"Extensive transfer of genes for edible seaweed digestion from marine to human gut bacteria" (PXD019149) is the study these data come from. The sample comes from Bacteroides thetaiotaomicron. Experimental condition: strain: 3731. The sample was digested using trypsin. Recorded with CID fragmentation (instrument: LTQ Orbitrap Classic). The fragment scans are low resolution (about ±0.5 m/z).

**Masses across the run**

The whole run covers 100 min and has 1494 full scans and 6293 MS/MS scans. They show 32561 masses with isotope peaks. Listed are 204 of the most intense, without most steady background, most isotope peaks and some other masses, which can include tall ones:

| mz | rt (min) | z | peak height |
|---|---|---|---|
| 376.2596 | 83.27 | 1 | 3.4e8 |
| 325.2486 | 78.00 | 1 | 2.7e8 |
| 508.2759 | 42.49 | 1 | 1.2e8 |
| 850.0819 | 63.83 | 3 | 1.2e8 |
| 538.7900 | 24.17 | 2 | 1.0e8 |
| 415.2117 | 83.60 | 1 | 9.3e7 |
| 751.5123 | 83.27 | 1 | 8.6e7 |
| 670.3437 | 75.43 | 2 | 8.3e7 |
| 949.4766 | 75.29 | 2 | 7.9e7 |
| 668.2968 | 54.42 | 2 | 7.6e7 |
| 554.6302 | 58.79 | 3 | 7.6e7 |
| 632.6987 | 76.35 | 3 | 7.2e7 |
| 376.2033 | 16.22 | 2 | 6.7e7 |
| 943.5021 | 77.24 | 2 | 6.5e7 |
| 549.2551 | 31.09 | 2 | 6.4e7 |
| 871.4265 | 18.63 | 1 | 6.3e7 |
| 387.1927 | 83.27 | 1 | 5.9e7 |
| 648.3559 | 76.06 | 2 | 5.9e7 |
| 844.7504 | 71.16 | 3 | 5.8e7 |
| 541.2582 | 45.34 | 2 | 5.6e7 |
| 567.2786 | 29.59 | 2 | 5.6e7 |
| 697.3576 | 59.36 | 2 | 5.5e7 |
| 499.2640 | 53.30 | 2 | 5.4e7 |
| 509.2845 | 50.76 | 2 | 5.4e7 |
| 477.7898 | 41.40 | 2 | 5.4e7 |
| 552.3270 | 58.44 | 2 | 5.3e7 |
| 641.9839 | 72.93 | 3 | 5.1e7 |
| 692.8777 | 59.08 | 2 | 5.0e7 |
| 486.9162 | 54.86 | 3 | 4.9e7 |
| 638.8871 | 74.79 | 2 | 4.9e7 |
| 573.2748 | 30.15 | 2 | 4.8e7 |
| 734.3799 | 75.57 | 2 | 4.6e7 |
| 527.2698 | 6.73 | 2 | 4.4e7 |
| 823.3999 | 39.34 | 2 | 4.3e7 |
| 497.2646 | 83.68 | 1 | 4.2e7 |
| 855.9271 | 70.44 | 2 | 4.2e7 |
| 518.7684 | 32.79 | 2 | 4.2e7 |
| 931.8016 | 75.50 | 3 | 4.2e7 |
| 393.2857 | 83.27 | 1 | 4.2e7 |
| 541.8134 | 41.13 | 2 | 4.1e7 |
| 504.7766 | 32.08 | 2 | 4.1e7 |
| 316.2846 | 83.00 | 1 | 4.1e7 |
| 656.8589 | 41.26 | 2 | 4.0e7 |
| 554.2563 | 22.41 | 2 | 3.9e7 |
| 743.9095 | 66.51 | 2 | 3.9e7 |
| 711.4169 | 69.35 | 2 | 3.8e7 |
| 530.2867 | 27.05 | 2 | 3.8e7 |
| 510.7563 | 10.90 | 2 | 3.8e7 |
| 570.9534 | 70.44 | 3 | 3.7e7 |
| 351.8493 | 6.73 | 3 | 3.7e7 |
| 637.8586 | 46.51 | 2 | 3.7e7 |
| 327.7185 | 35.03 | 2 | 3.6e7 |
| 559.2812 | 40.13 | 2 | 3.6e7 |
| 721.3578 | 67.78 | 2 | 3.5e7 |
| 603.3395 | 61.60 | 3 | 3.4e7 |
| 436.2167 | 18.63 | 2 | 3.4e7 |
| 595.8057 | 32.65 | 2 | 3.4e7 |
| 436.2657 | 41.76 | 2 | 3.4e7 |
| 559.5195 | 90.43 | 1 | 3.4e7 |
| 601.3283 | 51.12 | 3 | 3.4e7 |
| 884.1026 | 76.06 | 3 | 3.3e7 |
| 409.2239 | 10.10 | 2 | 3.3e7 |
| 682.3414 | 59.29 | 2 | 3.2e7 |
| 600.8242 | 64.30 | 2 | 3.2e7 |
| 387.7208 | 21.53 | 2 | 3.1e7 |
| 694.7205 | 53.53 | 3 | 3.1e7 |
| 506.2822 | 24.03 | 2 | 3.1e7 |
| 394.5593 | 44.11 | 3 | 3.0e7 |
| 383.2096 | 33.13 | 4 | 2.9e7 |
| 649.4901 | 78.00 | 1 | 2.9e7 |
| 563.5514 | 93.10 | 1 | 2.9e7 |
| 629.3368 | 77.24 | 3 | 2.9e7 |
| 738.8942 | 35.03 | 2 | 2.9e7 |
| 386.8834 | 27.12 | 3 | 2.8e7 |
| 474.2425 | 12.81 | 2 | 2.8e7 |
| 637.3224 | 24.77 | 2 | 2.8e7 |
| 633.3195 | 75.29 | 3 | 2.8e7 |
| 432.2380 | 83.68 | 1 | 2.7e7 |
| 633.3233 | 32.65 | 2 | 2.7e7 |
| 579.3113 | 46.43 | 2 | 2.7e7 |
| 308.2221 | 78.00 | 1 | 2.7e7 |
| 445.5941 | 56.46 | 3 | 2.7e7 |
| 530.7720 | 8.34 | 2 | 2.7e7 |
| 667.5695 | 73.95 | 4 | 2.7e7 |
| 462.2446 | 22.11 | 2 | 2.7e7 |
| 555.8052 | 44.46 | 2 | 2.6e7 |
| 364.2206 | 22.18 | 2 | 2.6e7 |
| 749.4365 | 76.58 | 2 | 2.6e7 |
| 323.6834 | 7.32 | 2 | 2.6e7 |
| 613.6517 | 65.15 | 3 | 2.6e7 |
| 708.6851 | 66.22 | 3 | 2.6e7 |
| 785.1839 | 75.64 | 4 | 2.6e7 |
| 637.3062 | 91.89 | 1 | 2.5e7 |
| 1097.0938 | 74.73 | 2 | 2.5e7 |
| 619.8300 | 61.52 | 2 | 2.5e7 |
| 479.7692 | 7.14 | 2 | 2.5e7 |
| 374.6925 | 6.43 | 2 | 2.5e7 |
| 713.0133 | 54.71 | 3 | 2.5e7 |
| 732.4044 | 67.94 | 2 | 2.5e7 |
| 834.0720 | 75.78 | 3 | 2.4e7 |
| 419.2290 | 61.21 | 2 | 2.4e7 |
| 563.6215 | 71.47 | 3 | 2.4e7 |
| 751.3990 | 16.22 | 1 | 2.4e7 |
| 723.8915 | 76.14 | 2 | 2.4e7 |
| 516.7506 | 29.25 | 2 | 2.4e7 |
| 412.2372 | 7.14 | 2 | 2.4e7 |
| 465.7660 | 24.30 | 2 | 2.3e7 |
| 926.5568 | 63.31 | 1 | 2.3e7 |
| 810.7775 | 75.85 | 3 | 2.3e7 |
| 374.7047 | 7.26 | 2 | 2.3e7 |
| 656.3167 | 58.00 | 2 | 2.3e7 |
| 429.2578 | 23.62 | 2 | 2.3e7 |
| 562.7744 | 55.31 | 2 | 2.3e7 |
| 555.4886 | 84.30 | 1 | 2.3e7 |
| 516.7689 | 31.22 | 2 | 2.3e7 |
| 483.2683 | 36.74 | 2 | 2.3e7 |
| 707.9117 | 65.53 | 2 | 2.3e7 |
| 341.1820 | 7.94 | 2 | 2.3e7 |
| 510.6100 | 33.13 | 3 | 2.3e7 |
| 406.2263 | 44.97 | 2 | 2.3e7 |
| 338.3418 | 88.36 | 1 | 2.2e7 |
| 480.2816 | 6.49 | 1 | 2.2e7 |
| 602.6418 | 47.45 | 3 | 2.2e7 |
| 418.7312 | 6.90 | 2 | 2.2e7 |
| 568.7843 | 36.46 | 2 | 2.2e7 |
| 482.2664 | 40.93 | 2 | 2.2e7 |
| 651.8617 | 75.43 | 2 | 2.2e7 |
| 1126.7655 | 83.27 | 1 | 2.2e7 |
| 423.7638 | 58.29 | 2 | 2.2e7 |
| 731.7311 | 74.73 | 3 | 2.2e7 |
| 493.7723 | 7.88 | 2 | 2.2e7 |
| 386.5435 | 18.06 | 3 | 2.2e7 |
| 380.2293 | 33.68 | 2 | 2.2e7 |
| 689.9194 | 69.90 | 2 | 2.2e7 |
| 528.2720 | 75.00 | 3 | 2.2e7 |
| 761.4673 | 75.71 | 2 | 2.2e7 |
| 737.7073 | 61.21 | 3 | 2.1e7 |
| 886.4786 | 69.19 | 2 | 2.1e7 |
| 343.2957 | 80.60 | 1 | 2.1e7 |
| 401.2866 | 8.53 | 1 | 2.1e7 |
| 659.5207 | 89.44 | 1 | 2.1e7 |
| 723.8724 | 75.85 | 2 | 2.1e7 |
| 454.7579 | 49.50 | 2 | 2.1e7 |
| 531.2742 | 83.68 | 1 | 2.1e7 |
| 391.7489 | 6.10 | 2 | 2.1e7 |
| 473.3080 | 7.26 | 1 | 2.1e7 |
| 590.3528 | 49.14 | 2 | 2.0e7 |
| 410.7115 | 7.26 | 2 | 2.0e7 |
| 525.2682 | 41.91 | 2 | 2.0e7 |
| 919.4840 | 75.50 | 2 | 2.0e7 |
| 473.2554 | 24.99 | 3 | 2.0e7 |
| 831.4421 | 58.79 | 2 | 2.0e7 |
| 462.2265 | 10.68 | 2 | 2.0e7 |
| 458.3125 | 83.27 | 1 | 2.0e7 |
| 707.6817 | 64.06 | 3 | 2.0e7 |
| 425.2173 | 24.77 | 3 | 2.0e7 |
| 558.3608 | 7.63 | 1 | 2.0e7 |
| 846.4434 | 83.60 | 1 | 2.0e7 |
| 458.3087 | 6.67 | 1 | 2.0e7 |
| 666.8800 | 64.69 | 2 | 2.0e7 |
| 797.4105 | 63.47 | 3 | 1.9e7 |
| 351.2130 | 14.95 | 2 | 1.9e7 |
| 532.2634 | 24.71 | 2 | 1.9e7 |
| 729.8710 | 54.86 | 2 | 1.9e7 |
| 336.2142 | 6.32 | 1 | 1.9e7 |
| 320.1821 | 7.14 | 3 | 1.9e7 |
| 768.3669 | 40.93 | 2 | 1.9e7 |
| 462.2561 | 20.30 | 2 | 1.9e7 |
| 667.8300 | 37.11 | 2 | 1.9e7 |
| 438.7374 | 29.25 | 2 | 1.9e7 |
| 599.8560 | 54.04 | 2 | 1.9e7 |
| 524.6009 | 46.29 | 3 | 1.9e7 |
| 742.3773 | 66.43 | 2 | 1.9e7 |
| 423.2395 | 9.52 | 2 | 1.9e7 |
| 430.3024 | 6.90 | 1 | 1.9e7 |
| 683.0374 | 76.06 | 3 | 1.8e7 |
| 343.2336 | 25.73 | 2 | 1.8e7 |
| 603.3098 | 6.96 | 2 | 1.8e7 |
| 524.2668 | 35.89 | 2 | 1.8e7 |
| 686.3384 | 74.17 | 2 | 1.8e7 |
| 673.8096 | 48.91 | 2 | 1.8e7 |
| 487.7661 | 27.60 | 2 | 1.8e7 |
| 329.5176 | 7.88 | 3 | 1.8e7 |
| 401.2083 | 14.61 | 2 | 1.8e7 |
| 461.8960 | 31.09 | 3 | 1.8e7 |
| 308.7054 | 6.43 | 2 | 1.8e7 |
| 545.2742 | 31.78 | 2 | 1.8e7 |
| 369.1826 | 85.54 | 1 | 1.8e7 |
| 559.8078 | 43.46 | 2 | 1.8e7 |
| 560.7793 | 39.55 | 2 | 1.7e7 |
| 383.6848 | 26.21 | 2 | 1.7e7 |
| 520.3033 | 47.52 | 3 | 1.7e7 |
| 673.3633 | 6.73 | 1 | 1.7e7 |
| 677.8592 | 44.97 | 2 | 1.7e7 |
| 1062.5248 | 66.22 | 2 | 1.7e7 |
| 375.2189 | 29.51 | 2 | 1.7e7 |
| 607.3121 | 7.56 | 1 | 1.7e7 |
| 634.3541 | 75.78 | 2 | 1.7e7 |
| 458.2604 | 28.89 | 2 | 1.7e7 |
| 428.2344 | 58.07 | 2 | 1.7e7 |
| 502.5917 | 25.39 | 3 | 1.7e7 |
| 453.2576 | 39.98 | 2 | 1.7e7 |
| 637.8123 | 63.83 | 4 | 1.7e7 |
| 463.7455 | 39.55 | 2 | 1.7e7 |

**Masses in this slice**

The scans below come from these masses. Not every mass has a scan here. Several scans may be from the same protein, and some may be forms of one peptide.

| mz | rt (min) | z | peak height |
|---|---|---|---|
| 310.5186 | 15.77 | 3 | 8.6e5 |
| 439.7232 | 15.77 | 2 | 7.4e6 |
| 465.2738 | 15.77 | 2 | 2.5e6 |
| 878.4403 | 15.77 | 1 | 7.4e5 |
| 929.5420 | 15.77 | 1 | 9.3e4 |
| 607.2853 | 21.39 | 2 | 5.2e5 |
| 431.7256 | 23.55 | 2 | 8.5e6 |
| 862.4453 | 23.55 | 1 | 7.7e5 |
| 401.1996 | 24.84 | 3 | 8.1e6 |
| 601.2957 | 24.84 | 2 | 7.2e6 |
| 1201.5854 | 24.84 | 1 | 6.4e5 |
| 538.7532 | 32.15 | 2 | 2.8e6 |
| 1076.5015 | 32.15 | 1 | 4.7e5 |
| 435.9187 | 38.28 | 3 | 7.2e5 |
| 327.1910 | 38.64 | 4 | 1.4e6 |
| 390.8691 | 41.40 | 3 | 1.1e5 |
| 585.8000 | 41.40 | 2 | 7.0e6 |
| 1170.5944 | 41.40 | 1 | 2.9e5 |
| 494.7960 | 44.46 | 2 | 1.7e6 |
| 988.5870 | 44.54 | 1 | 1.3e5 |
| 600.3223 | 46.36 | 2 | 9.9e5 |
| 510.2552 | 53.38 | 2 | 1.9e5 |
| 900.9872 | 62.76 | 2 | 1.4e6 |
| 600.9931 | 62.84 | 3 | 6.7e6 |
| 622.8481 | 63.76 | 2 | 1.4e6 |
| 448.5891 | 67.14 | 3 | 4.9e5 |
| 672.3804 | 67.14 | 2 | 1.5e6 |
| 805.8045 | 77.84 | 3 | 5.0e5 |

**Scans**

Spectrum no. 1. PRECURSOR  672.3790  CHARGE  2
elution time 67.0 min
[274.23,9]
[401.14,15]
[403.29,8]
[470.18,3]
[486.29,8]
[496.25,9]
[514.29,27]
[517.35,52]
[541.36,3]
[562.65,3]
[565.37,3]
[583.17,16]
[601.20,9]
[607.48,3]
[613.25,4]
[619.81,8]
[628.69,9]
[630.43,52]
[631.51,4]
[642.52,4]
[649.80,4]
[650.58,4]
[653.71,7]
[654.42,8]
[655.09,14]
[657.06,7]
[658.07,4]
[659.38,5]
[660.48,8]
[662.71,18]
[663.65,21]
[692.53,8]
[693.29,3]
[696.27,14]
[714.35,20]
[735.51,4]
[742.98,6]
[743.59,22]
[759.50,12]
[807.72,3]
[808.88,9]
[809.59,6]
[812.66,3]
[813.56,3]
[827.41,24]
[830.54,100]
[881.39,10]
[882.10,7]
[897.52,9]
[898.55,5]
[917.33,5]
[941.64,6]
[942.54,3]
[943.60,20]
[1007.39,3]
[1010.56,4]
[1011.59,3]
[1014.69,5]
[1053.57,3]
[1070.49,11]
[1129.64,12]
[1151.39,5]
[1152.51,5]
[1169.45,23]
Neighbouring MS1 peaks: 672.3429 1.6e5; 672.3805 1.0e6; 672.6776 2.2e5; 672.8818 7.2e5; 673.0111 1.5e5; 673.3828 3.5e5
Peaks accounted for:
ion	m/z
y7	830.54
y4	517.35
y5	630.43
b5	514.29
b8	827.41
b11	1169.45
y6	743.59
p-H2O^2+	663.65
b7	714.35
y8	943.60
b4	401.14
b7-H2O	696.27
y10	1129.64
b10	1070.49
b6	601.20
b5-H2O	496.25
y2	274.23
y3	403.29
a5	486.29
b8-H2O	809.59
b9	941.64
y9	1014.69
y5 isotope	631.51
y5-NH3	613.25
y10^2+	565.37
b9 isotope	942.54
y7-NH3	813.56
b10-NH3	1053.57
Suggested sequence: ITDAISLINEVR
Certainty: near certain, 99%
Alternatives: n/a
Protein: Glycan metabolism protein RagB (BatF92_31160, A0A679H9T2)

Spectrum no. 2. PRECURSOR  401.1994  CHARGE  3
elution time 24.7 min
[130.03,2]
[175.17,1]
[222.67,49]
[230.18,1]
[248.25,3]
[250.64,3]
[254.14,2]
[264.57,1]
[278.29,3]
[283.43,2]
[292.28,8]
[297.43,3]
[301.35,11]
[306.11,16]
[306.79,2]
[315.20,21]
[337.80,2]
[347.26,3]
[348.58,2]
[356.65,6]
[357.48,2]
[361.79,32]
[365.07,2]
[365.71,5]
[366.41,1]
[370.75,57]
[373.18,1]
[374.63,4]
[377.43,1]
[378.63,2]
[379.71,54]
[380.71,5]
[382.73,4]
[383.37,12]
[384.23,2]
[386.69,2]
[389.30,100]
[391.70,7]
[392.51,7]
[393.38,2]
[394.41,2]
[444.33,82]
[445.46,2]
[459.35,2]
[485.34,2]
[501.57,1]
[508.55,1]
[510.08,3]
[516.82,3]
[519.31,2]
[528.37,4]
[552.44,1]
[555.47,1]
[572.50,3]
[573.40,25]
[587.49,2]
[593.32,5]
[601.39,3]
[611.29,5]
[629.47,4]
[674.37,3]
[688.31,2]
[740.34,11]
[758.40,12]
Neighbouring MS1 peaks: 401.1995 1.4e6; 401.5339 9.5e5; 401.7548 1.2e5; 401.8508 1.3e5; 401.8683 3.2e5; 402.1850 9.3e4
Peaks accounted for:
ion	m/z
y4	444.33
b6-H2O^2+	370.75
b6^2+	379.71
y4^2+	222.67
y5	573.40
b5^2+	315.20
b5-H2O^2+	306.11
b6	758.40
b6-H2O	740.34
b5-H2O	611.29
b5	629.47
y6	674.37
y2	248.25
y3	347.26
y4 isotope	445.46
Suggested sequence: EHNFTEPVTK
Certainty: near certain, 99%
Alternatives: n/a
Protein: Protein of uncharacterized function (DUF2874) (ERS852557_00807, A0A174NNV5)

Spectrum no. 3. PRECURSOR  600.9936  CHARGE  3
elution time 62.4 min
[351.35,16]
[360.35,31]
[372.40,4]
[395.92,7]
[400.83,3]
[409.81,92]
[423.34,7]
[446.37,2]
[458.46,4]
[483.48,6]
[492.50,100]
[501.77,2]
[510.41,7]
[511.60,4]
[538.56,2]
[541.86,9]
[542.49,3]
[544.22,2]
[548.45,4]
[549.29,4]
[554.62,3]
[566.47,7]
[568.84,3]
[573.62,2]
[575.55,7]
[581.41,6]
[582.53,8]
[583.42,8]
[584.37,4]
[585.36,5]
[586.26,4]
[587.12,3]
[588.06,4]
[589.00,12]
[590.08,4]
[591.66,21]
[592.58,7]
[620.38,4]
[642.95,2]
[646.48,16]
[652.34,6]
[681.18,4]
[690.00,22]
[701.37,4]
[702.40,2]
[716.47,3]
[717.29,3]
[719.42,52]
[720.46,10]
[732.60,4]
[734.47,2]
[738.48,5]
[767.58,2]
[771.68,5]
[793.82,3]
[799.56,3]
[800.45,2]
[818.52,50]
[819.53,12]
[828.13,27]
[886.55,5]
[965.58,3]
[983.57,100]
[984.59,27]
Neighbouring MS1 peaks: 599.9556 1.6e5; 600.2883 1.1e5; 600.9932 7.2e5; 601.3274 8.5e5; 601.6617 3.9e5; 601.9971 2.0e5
Peaks accounted for:
ion	m/z
y9	983.57
y9^2+	492.50
b9^2+	409.81
b8	719.42
b9	818.52
b8^2+	360.35
b17^2+	828.13
b15^2+	690.00
y11^2+	591.66
b14^2+	646.48
b8-H2O^2+	351.35
b9 isotope	819.53
b8 isotope	720.46
y10^2+	541.86
y4	510.41
y3	423.34
y6	652.34
y5	581.41
y8	886.55
b7	620.38
y7	799.56
Suggested sequence: GHAVPASVVPSFAASYLK
Certainty: near certain, 99%
Alternatives: n/a
Protein: Protein of uncharacterized function (DUF2874) (ERS852557_00807, A0A174NNV5)

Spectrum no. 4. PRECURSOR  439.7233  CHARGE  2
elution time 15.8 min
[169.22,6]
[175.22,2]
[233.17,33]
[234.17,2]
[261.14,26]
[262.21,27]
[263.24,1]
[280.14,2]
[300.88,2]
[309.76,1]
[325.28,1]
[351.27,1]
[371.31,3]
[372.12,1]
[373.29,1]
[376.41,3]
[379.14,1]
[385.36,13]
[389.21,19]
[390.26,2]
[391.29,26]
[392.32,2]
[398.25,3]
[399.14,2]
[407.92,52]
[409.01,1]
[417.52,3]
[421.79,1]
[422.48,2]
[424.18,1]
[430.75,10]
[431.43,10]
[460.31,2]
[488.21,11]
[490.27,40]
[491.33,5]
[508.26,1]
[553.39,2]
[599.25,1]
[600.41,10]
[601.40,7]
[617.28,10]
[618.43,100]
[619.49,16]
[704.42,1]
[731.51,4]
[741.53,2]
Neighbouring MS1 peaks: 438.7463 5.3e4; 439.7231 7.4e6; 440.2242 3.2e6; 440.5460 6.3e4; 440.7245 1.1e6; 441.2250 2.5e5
Peaks accounted for:
ion	m/z
y5	618.43
y4	490.27
a2	233.17
y2	262.21
b2	261.14
y3	391.29
b3	389.21
y5 isotope	619.49
b4	488.21
b5	617.28
p-H2O^2+	430.75
y5-H2O or b5-NH3	600.41
y4 isotope	491.33
y6	731.51
b3-H2O	371.31
b3 isotope	390.26
y1	175.22
y3 isotope	392.32
Suggested sequence: M[+15.9949]IQVESR
Certainty: near certain, 99%
Alternatives: n/a
Protein: Large ribosomal subunit protein uL14 (rplN, Q8A486)

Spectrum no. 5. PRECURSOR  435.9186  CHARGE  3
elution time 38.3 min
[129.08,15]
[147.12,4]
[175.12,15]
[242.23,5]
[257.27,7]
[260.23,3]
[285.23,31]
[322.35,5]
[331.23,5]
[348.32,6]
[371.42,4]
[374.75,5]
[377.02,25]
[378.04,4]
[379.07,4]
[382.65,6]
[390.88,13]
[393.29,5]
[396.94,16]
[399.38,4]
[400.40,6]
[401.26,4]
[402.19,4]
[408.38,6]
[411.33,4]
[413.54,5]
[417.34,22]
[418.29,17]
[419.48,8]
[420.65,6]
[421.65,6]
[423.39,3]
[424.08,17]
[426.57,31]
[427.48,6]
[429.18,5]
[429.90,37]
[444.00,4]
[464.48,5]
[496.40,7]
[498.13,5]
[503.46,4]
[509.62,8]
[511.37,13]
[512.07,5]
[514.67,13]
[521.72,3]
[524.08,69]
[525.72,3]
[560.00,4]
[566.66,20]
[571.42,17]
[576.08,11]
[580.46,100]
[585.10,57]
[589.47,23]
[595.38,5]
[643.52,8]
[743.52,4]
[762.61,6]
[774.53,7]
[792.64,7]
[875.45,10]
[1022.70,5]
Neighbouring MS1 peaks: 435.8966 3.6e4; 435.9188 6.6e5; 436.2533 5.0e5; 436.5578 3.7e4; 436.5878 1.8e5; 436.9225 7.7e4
Peaks accounted for:
ion	m/z
b10^2+	580.46
b9^2+	524.08
y10^2+	585.10
p-H2O^3+	429.90
b2	285.23
b10-H2O^2+	571.42
y7^2+	396.94
y1-H2O	129.08
y9^2+	511.37
y10-H2O^2+	576.08
b4-H2O	496.40
a2	257.27
y7	792.64
y6^2+	348.32
y2-H2O	242.23
y1	147.12
y2	260.23
Suggested sequence: HFTKPQVAHIK
Certainty: near certain, 99%
Alternatives: n/a
Protein: Protein of uncharacterized function (DUF2874) (ERS852557_00807, A0A174NNV5)

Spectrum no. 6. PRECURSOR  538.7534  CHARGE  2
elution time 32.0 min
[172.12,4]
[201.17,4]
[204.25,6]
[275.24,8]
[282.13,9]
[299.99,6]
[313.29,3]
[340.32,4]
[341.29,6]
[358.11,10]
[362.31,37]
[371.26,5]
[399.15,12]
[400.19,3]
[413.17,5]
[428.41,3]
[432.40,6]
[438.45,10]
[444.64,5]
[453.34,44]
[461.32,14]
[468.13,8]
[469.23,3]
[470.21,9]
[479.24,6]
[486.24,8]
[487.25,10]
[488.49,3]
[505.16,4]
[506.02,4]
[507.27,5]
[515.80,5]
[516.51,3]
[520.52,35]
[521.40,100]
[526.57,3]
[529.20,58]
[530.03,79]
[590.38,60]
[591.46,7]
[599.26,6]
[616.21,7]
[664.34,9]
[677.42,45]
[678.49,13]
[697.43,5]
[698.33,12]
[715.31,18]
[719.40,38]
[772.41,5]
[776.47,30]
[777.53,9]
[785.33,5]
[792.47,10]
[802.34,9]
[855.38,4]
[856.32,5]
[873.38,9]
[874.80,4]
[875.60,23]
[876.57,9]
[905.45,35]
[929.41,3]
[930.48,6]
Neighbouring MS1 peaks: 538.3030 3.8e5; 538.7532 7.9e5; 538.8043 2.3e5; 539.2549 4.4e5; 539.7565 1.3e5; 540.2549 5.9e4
Peaks accounted for:
ion	m/z
p-H2O^2+	530.03
y6	590.38
y8^2+	453.34
y7	719.40
y4	362.31
y8	905.45
b6	715.31
y5	461.32
b6-NH3	698.33
b4	487.25
b3	358.11
b7	802.34
b8	873.38
b4-NH3	470.21
y3	275.24
y6 isotope	591.46
b5	616.21
y2	204.25
b3-NH3	341.29
b5-NH3	599.26
b9	930.48
b6-H2O	697.43
b8-NH3	856.32
b7-NH3	785.33
b8-H2O	855.38
b2	172.12
Suggested sequence: GNWEEVSAGK
Certainty: near certain, 99%
Alternatives: n/a
Protein: Protein of uncharacterized function (DUF2874) (ERS852557_00807, A0A174NNV5)

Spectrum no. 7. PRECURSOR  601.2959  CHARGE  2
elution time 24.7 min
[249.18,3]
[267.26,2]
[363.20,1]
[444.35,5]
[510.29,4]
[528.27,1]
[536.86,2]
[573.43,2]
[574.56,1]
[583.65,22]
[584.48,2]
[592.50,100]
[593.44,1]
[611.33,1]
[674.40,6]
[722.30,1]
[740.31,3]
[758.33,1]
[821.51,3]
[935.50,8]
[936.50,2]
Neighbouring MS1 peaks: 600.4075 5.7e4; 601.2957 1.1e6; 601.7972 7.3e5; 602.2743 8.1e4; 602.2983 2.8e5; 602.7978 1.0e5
Same neutral mass as scan 2, at another charge and at about the same time. Recurring here: that scan's b6, y4, y5 and y6.
Peaks accounted for:
ion	m/z
p-H2O^2+	592.50
y8	935.50
y6	674.40
y4	444.35
b4-H2O	510.29
b6-H2O	740.31
b2-H2O	249.18
y7	821.51
y5	573.43
b3-H2O	363.20
b4	528.27
b5-H2O	611.33
b6	758.33
Suggested sequence: EHNFTEPVTK
Certainty: near certain, 99%
Alternatives: n/a
Protein: Protein of uncharacterized function (DUF2874) (ERS852557_00807, A0A174NNV5)

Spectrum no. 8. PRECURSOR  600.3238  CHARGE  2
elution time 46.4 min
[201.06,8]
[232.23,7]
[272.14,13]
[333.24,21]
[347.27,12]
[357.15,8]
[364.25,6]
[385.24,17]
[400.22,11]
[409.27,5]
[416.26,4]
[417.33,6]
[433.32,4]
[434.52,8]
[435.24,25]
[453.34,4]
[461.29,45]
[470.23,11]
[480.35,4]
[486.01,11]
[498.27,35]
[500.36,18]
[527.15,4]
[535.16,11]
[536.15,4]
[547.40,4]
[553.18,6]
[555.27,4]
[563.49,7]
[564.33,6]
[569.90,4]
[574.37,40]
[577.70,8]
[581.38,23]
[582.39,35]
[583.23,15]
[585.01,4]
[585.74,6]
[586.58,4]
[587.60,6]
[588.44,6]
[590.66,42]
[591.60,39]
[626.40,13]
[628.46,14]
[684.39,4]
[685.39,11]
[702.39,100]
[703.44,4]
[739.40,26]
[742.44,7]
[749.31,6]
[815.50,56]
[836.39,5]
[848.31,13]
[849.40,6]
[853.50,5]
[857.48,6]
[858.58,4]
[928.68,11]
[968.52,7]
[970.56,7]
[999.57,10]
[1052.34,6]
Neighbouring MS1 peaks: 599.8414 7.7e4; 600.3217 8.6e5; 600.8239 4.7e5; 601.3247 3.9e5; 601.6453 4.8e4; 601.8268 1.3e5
Peaks accounted for:
ion	m/z
y6	702.39
y7	815.50
y4	461.29
y5	574.37
b5	498.27
b7	739.40
y9^2+	500.36
b4	385.24
b6	626.40
b3	272.14
y3	347.27
y8	928.68
y6-NH3	685.39
y9	999.57
b2	201.06
b9	968.52
y2	232.23
b8	853.50
y6-H2O	684.39
b5-H2O	480.35
y6 isotope	703.44
Suggested sequence: AEALIQLNDGR
Certainty: near certain, 99%
Alternatives: n/a
Protein: Glycan metabolism protein RagB (BatF92_31160, A0A679H9T2)

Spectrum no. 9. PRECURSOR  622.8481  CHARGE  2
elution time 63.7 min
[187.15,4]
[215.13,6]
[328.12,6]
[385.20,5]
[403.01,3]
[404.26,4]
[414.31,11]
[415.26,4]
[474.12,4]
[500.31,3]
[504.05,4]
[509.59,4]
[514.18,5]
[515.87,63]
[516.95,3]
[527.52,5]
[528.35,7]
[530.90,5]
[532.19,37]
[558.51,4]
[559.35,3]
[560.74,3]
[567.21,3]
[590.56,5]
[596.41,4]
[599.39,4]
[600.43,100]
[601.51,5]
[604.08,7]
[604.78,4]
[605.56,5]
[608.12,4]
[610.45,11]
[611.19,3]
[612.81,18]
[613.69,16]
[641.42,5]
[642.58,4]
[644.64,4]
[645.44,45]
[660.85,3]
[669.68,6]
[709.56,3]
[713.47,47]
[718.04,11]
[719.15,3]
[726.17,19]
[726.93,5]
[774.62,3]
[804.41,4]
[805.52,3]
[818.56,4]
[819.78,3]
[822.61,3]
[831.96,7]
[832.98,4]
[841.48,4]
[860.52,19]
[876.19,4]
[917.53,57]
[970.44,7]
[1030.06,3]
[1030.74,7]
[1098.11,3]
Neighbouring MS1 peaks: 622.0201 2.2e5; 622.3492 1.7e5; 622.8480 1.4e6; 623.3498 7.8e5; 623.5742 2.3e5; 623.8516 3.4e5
Peaks accounted for:
ion	m/z
y5	600.43
y9^2+	515.87
y8	917.53
y6	713.47
b6	645.44
b5	532.19
y7	860.52
y9	1030.74
b9	970.44
b2	215.13
b3	328.12
b4	385.20
y5 isotope	601.51
a2	187.15
y3	404.26
b8	841.48
Suggested sequence: DVIGFIPVEQK
Certainty: near certain, 99%
Alternatives: n/a
Protein: N-acetyltransferase domain-containing protein (DW011_22075, A0A0P0EV81)

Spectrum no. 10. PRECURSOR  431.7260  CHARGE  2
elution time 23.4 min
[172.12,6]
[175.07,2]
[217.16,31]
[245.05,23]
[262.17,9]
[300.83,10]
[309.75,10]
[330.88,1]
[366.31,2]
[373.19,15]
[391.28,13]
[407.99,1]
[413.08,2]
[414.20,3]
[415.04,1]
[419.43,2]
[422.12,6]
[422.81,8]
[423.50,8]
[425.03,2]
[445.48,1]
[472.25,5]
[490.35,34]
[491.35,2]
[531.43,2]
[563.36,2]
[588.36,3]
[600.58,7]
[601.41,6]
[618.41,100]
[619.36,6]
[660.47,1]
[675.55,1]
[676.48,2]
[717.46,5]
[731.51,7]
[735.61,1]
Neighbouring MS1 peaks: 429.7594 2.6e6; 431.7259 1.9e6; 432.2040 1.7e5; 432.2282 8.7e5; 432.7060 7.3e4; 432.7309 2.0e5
Against scan 4, this peptide measures about 15.99 Da lighter. Shared peaks include scan 4's y2, y3, y4, y5 and y6. Shifted by that mass: that scan's b3 to 373.19.
Peaks accounted for:
ion	m/z
y5	618.41
y4	490.35
a2	217.16
b3	373.19
y3	391.28
y5-H2O^2+	300.83
y5^2+	309.75
y2	262.17
p-H2O^2+	422.81
y6	731.51
y5 isotope	619.36
y6^2+	366.31
y4 isotope	491.35
Suggested sequence: MIQVESR
Certainty: near certain, 99%
Alternatives: n/a
Protein: Large ribosomal subunit protein uL14 (rplN, Q8A486)

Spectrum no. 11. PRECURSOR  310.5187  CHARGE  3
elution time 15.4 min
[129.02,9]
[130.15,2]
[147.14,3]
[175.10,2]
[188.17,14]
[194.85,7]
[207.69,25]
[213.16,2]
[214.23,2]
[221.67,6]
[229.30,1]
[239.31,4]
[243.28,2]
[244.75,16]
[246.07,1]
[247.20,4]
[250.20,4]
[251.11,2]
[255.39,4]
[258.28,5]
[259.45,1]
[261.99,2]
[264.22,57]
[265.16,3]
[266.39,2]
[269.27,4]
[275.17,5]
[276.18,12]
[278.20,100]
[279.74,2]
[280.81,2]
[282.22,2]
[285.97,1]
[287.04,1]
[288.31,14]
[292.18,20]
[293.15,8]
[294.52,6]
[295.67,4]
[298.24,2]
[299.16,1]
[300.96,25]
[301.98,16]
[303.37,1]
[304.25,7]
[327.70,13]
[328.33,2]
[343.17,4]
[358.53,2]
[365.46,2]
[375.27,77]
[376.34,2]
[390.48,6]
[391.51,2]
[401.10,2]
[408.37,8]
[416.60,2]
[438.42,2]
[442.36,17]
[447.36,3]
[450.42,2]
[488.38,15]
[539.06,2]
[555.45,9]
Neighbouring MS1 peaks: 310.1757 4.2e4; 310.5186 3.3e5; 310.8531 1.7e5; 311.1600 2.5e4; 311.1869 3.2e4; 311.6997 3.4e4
Peaks accounted for:
ion	m/z
b5^2+	278.20
y3	375.27
b4	442.36
y4^2+	244.75
y4	488.38
y3^2+	188.17
b6^2+	327.70
y2	276.18
b5	555.45
b4^2+	221.67
y2-H2O	258.28
b3	343.17
y1	147.14
y3 isotope	376.34
Suggested sequence: GREVLVEK
Certainty: near certain, 99%
Alternatives: n/a
Protein: Small ribosomal subunit protein uS12 (rpsL, Q8A472)

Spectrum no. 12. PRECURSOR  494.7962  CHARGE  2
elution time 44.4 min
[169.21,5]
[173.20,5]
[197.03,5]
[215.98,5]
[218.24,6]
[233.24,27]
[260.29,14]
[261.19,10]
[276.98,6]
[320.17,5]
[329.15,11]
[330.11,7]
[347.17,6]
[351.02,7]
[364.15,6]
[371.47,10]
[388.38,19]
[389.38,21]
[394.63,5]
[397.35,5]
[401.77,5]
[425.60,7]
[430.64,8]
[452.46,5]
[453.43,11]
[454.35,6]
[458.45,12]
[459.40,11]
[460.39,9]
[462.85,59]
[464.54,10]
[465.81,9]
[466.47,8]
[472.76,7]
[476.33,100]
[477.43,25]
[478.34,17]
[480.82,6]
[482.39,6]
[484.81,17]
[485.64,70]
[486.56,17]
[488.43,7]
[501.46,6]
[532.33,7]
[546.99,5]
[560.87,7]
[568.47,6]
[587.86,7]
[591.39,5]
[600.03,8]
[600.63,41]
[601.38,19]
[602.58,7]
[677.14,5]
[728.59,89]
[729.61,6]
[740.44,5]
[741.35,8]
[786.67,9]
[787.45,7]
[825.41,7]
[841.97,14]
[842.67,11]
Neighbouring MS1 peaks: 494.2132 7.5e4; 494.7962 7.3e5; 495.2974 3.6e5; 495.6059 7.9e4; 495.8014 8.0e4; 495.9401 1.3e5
Peaks accounted for:
ion	m/z
y6	728.59
p-H2O^2+	485.64
y5	600.63
a2	233.24
b3	389.38
y3	388.38
b5	601.38
y2	260.29
b7	842.67
b3-H2O or y3-NH3	371.47
b5 isotope	602.58
b4	488.43
y4	501.46
Suggested sequence: M[+15.9949]IQVIQLK
Certainty: near certain, 99%
Alternatives: n/a
Protein: N-acetyltransferase domain-containing protein (DW011_22075, A0A0P0EV81)

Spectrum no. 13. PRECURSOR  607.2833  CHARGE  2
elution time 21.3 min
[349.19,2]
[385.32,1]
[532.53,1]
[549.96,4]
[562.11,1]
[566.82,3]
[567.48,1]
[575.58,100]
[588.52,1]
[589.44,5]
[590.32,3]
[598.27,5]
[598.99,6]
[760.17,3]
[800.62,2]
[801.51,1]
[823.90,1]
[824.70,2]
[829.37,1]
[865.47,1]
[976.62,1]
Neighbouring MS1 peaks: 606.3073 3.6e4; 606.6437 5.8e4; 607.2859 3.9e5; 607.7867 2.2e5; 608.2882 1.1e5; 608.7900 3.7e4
Peaks accounted for:
ion	m/z
b5	589.44
p-H2O^2+	598.27
y3	349.19
b7	865.47
Suggested sequence: RVEFGM[+15.9949]ESSR
Certainty: very likely, 90%
Alternatives: n/a
Protein: Glycan metabolism protein RagB (BatF92_31160, A0A679H9T2)

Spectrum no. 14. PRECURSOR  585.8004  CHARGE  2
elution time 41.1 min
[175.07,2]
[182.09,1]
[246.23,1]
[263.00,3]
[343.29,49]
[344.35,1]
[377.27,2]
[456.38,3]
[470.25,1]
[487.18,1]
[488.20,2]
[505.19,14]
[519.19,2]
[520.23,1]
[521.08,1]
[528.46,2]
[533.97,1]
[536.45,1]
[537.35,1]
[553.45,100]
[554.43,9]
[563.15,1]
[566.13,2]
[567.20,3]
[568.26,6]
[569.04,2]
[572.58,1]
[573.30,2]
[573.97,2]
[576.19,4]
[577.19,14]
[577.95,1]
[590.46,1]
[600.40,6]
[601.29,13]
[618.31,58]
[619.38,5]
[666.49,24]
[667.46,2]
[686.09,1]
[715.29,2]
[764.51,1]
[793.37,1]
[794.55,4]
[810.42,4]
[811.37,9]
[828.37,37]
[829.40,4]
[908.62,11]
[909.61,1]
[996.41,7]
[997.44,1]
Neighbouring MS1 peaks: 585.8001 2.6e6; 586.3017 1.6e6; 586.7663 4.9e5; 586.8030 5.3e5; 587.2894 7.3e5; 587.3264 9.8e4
Peaks accounted for:
ion	m/z
y5	553.45
b5	618.31
y3	343.29
b7	828.37
y6	666.49
b4	505.19
p-H2O^2+	577.19
b5-NH3	601.29
y8	908.62
y5 isotope	554.43
b7-NH3	811.37
b9	996.41
b5-H2O	600.40
b5 isotope	619.38
y7	794.55
b7-H2O	810.42
b7 isotope	829.40
b2	263.00
y4	456.38
y6 isotope	667.46
y8 isotope	909.61
b9 isotope	997.44
Suggested sequence: DM[+15.9949]NQLPLPAR
Certainty: near certain, 99%
Alternatives: n/a
Protein: Protein of uncharacterized function (DUF2874) (ERS852557_00807, A0A174NNV5)

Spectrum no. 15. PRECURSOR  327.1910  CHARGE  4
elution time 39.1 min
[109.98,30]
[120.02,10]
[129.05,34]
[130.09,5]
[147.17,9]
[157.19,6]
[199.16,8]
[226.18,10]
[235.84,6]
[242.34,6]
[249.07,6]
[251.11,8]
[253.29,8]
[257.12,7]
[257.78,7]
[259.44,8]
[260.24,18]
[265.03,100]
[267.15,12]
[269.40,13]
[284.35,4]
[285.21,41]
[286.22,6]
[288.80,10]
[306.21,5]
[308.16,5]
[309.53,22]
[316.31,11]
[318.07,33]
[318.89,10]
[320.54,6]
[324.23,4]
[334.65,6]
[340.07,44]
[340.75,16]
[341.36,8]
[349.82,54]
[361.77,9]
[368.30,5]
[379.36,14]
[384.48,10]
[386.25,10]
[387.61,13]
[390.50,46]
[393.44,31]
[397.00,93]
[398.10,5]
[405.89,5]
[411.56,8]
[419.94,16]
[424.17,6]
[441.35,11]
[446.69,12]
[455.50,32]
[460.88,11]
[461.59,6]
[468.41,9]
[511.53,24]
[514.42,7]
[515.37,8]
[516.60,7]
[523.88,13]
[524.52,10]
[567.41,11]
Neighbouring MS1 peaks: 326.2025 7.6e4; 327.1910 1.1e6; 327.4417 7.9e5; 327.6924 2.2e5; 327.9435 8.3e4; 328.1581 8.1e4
The same neutral mass as scan 5, at another charge. Shared peaks include scan 5's b2, b9^2+, y1, y2, y7^2+ and y9^2+.
Peaks accounted for:
ion	m/z
y7^3+	265.03
y7^2+	397.00
b9^3+	349.82
y10^3+	390.50
b2	285.21
y1-H2O	129.05
b8^2+	455.50
imm. H	109.98
y9^2+	511.53
y2	260.24
b7^2+	419.94
y3-H2O	379.36
b9^2+	523.88
b2-H2O	267.15
y8^2+	460.88
y5	567.41
imm. F	120.02
b3	386.25
y4	468.41
y1	147.17
b4	514.42
a2	257.12
b3-H2O	368.30
b5^2+	306.21
y5^2+	284.35
Suggested sequence: HFTKPQVAHIK
Certainty: near certain, 99%
Alternatives: n/a
Protein: Protein of uncharacterized function (DUF2874) (ERS852557_00807, A0A174NNV5)

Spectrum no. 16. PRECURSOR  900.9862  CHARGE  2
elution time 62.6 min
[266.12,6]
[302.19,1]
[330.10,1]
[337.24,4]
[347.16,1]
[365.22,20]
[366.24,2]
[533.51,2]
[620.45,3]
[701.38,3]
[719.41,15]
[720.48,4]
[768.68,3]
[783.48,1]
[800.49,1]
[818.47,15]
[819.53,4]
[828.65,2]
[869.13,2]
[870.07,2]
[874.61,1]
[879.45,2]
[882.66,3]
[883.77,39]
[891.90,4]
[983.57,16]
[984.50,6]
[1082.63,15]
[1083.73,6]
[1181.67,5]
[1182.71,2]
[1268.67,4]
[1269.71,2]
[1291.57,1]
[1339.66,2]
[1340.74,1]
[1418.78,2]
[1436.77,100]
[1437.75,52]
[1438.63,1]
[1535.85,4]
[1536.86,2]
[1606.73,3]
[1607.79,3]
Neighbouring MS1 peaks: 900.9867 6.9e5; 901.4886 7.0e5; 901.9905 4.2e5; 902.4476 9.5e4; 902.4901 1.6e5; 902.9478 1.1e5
Same neutral mass as scan 3, in a different charge state and at about the same time. The peaks in common include that scan's b7, b8, b9 and y9.
Peaks accounted for:
ion	m/z
y14	1436.77
y14 isotope	1437.75
b4	365.22
y9	983.57
b8	719.41
b9	818.47
y10	1082.63
b3	266.12
y10 isotope	1083.73
y11	1181.67
p-H2O^2+	891.90
b9 isotope	819.53
a4	337.24
y12	1268.67
y15	1535.85
b8 isotope	720.48
y15^2+	768.68
b7	620.45
b8-H2O	701.38
y15 isotope	1536.86
b4 isotope	366.24
y12 isotope	1269.71
y14-H2O	1418.78
y11 isotope	1182.71
b9-H2O	800.49
b4-H2O	347.16
Suggested sequence: GHAVPASVVPSFAASYLK
Certainty: near certain, 99%
Alternatives: n/a
Protein: Protein of uncharacterized function (DUF2874) (ERS852557_00807, A0A174NNV5)

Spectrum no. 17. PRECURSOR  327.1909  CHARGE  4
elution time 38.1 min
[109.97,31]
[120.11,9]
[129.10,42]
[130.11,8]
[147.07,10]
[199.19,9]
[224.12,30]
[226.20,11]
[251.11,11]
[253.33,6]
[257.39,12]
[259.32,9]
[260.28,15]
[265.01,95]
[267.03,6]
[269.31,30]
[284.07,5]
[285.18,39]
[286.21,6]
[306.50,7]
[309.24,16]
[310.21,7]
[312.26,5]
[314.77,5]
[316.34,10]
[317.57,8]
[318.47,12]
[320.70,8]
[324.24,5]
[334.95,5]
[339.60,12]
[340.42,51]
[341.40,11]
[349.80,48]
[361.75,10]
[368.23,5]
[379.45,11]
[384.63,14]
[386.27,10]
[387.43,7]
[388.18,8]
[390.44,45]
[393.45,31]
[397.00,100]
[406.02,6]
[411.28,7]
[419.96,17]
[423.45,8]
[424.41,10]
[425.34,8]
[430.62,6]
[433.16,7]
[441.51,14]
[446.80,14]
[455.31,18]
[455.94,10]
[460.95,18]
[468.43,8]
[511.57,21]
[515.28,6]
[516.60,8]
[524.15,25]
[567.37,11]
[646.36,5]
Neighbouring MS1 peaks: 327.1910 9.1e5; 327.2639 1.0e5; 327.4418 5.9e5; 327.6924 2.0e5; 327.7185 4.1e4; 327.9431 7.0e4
Same precursor as scan 15. Shared peaks include that scan's y2, y4, y5, y7^2+, y7^3+, y8^2+, y9^2+ and y10^3+.
Peaks accounted for:
ion	m/z
y7^2+	397.00
y7^3+	265.01
b9^3+	349.80
y10^3+	390.44
y1-H2O	129.10
b2	285.18
imm. H	109.97
b9^2+	524.15
y9^2+	511.57
b8^2+	455.31
y8^2+	460.95
b7^2+	419.96
y2	260.28
y5	567.37
b3	386.27
y1	147.07
imm. F	120.11
y4	468.43
b5^2+	306.50
b3-H2O	368.23
Suggested sequence: HFTKPQVAHIK
Certainty: near certain, 99%
Alternatives: n/a
Protein: Protein of uncharacterized function (DUF2874) (ERS852557_00807, A0A174NNV5)

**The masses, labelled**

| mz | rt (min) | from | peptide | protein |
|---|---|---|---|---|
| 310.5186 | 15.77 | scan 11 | GREVLVEK | rpsL |
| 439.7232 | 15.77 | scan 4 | M[+15.9949]IQVESR | rplN |
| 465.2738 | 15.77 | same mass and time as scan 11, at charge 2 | GREVLVEK | rpsL |
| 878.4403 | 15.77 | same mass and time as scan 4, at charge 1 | M[+15.9949]IQVESR | rplN |
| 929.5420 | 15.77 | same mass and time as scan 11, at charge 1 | GREVLVEK | rpsL |
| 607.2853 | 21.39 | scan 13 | RVEFGM[+15.9949]ESSR | Glycan metabolism protein RagB (A0A679H9T2) |
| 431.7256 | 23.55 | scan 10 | MIQVESR | rplN |
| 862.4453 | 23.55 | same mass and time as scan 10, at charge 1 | MIQVESR | rplN |
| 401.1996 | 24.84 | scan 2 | EHNFTEPVTK | Protein of uncharacterized function (DUF2874) (A0A174NNV5) |
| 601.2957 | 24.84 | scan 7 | EHNFTEPVTK | Protein of uncharacterized function (DUF2874) (A0A174NNV5) |
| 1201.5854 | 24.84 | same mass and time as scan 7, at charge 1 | EHNFTEPVTK | Protein of uncharacterized function (DUF2874) (A0A174NNV5) |
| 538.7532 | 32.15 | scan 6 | GNWEEVSAGK | Protein of uncharacterized function (DUF2874) (A0A174NNV5) |
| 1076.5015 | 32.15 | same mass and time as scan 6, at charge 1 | GNWEEVSAGK | Protein of uncharacterized function (DUF2874) (A0A174NNV5) |
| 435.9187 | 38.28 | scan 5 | HFTKPQVAHIK | Protein of uncharacterized function (DUF2874) (A0A174NNV5) |
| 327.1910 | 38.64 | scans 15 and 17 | HFTKPQVAHIK | Protein of uncharacterized function (DUF2874) (A0A174NNV5) |
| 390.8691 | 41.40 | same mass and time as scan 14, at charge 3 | DM[+15.9949]NQLPLPAR | Protein of uncharacterized function (DUF2874) (A0A174NNV5) |
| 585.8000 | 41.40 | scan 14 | DM[+15.9949]NQLPLPAR | Protein of uncharacterized function (DUF2874) (A0A174NNV5) |
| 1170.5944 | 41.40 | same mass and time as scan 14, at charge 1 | DM[+15.9949]NQLPLPAR | Protein of uncharacterized function (DUF2874) (A0A174NNV5) |
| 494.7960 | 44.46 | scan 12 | M[+15.9949]IQVIQLK | N-acetyltransferase domain-containing protein (A0A0P0EV81) |
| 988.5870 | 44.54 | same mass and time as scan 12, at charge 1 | M[+15.9949]IQVIQLK | N-acetyltransferase domain-containing protein (A0A0P0EV81) |
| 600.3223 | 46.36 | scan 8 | AEALIQLNDGR | Glycan metabolism protein RagB (A0A679H9T2) |
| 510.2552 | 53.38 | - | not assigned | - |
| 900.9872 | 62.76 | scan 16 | GHAVPASVVPSFAASYLK | Protein of uncharacterized function (DUF2874) (A0A174NNV5) |
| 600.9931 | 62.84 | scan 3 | GHAVPASVVPSFAASYLK | Protein of uncharacterized function (DUF2874) (A0A174NNV5) |
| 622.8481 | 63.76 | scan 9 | DVIGFIPVEQK | N-acetyltransferase domain-containing protein (A0A0P0EV81) |
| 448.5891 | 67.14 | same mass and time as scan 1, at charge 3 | ITDAISLINEVR | Glycan metabolism protein RagB (A0A679H9T2) |
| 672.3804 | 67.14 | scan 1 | ITDAISLINEVR | Glycan metabolism protein RagB (A0A679H9T2) |
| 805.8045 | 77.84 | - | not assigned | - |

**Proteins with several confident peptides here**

- Scans 1, 8 and 13: 3 peptides of Glycan metabolism protein RagB (BatF92_31160, A0A679H9T2). These scans cover residues 435-457 and 502-511 of its 572 residues.
- Scans 2, 3, 5, 6, 7, 14, 15, 16 and 17: 5 peptides of Protein of uncharacterized function (DUF2874) (ERS852557_00807, A0A174NNV5). These scans cover residues 27-36, 42-52 and 79-116 of its 147 residues.
- Scans 9 and 12: 2 peptides of N-acetyltransferase domain-containing protein (DW011_22075, A0A0P0EV81). These scans cover residues 1-8 and 52-62 of its 135 residues.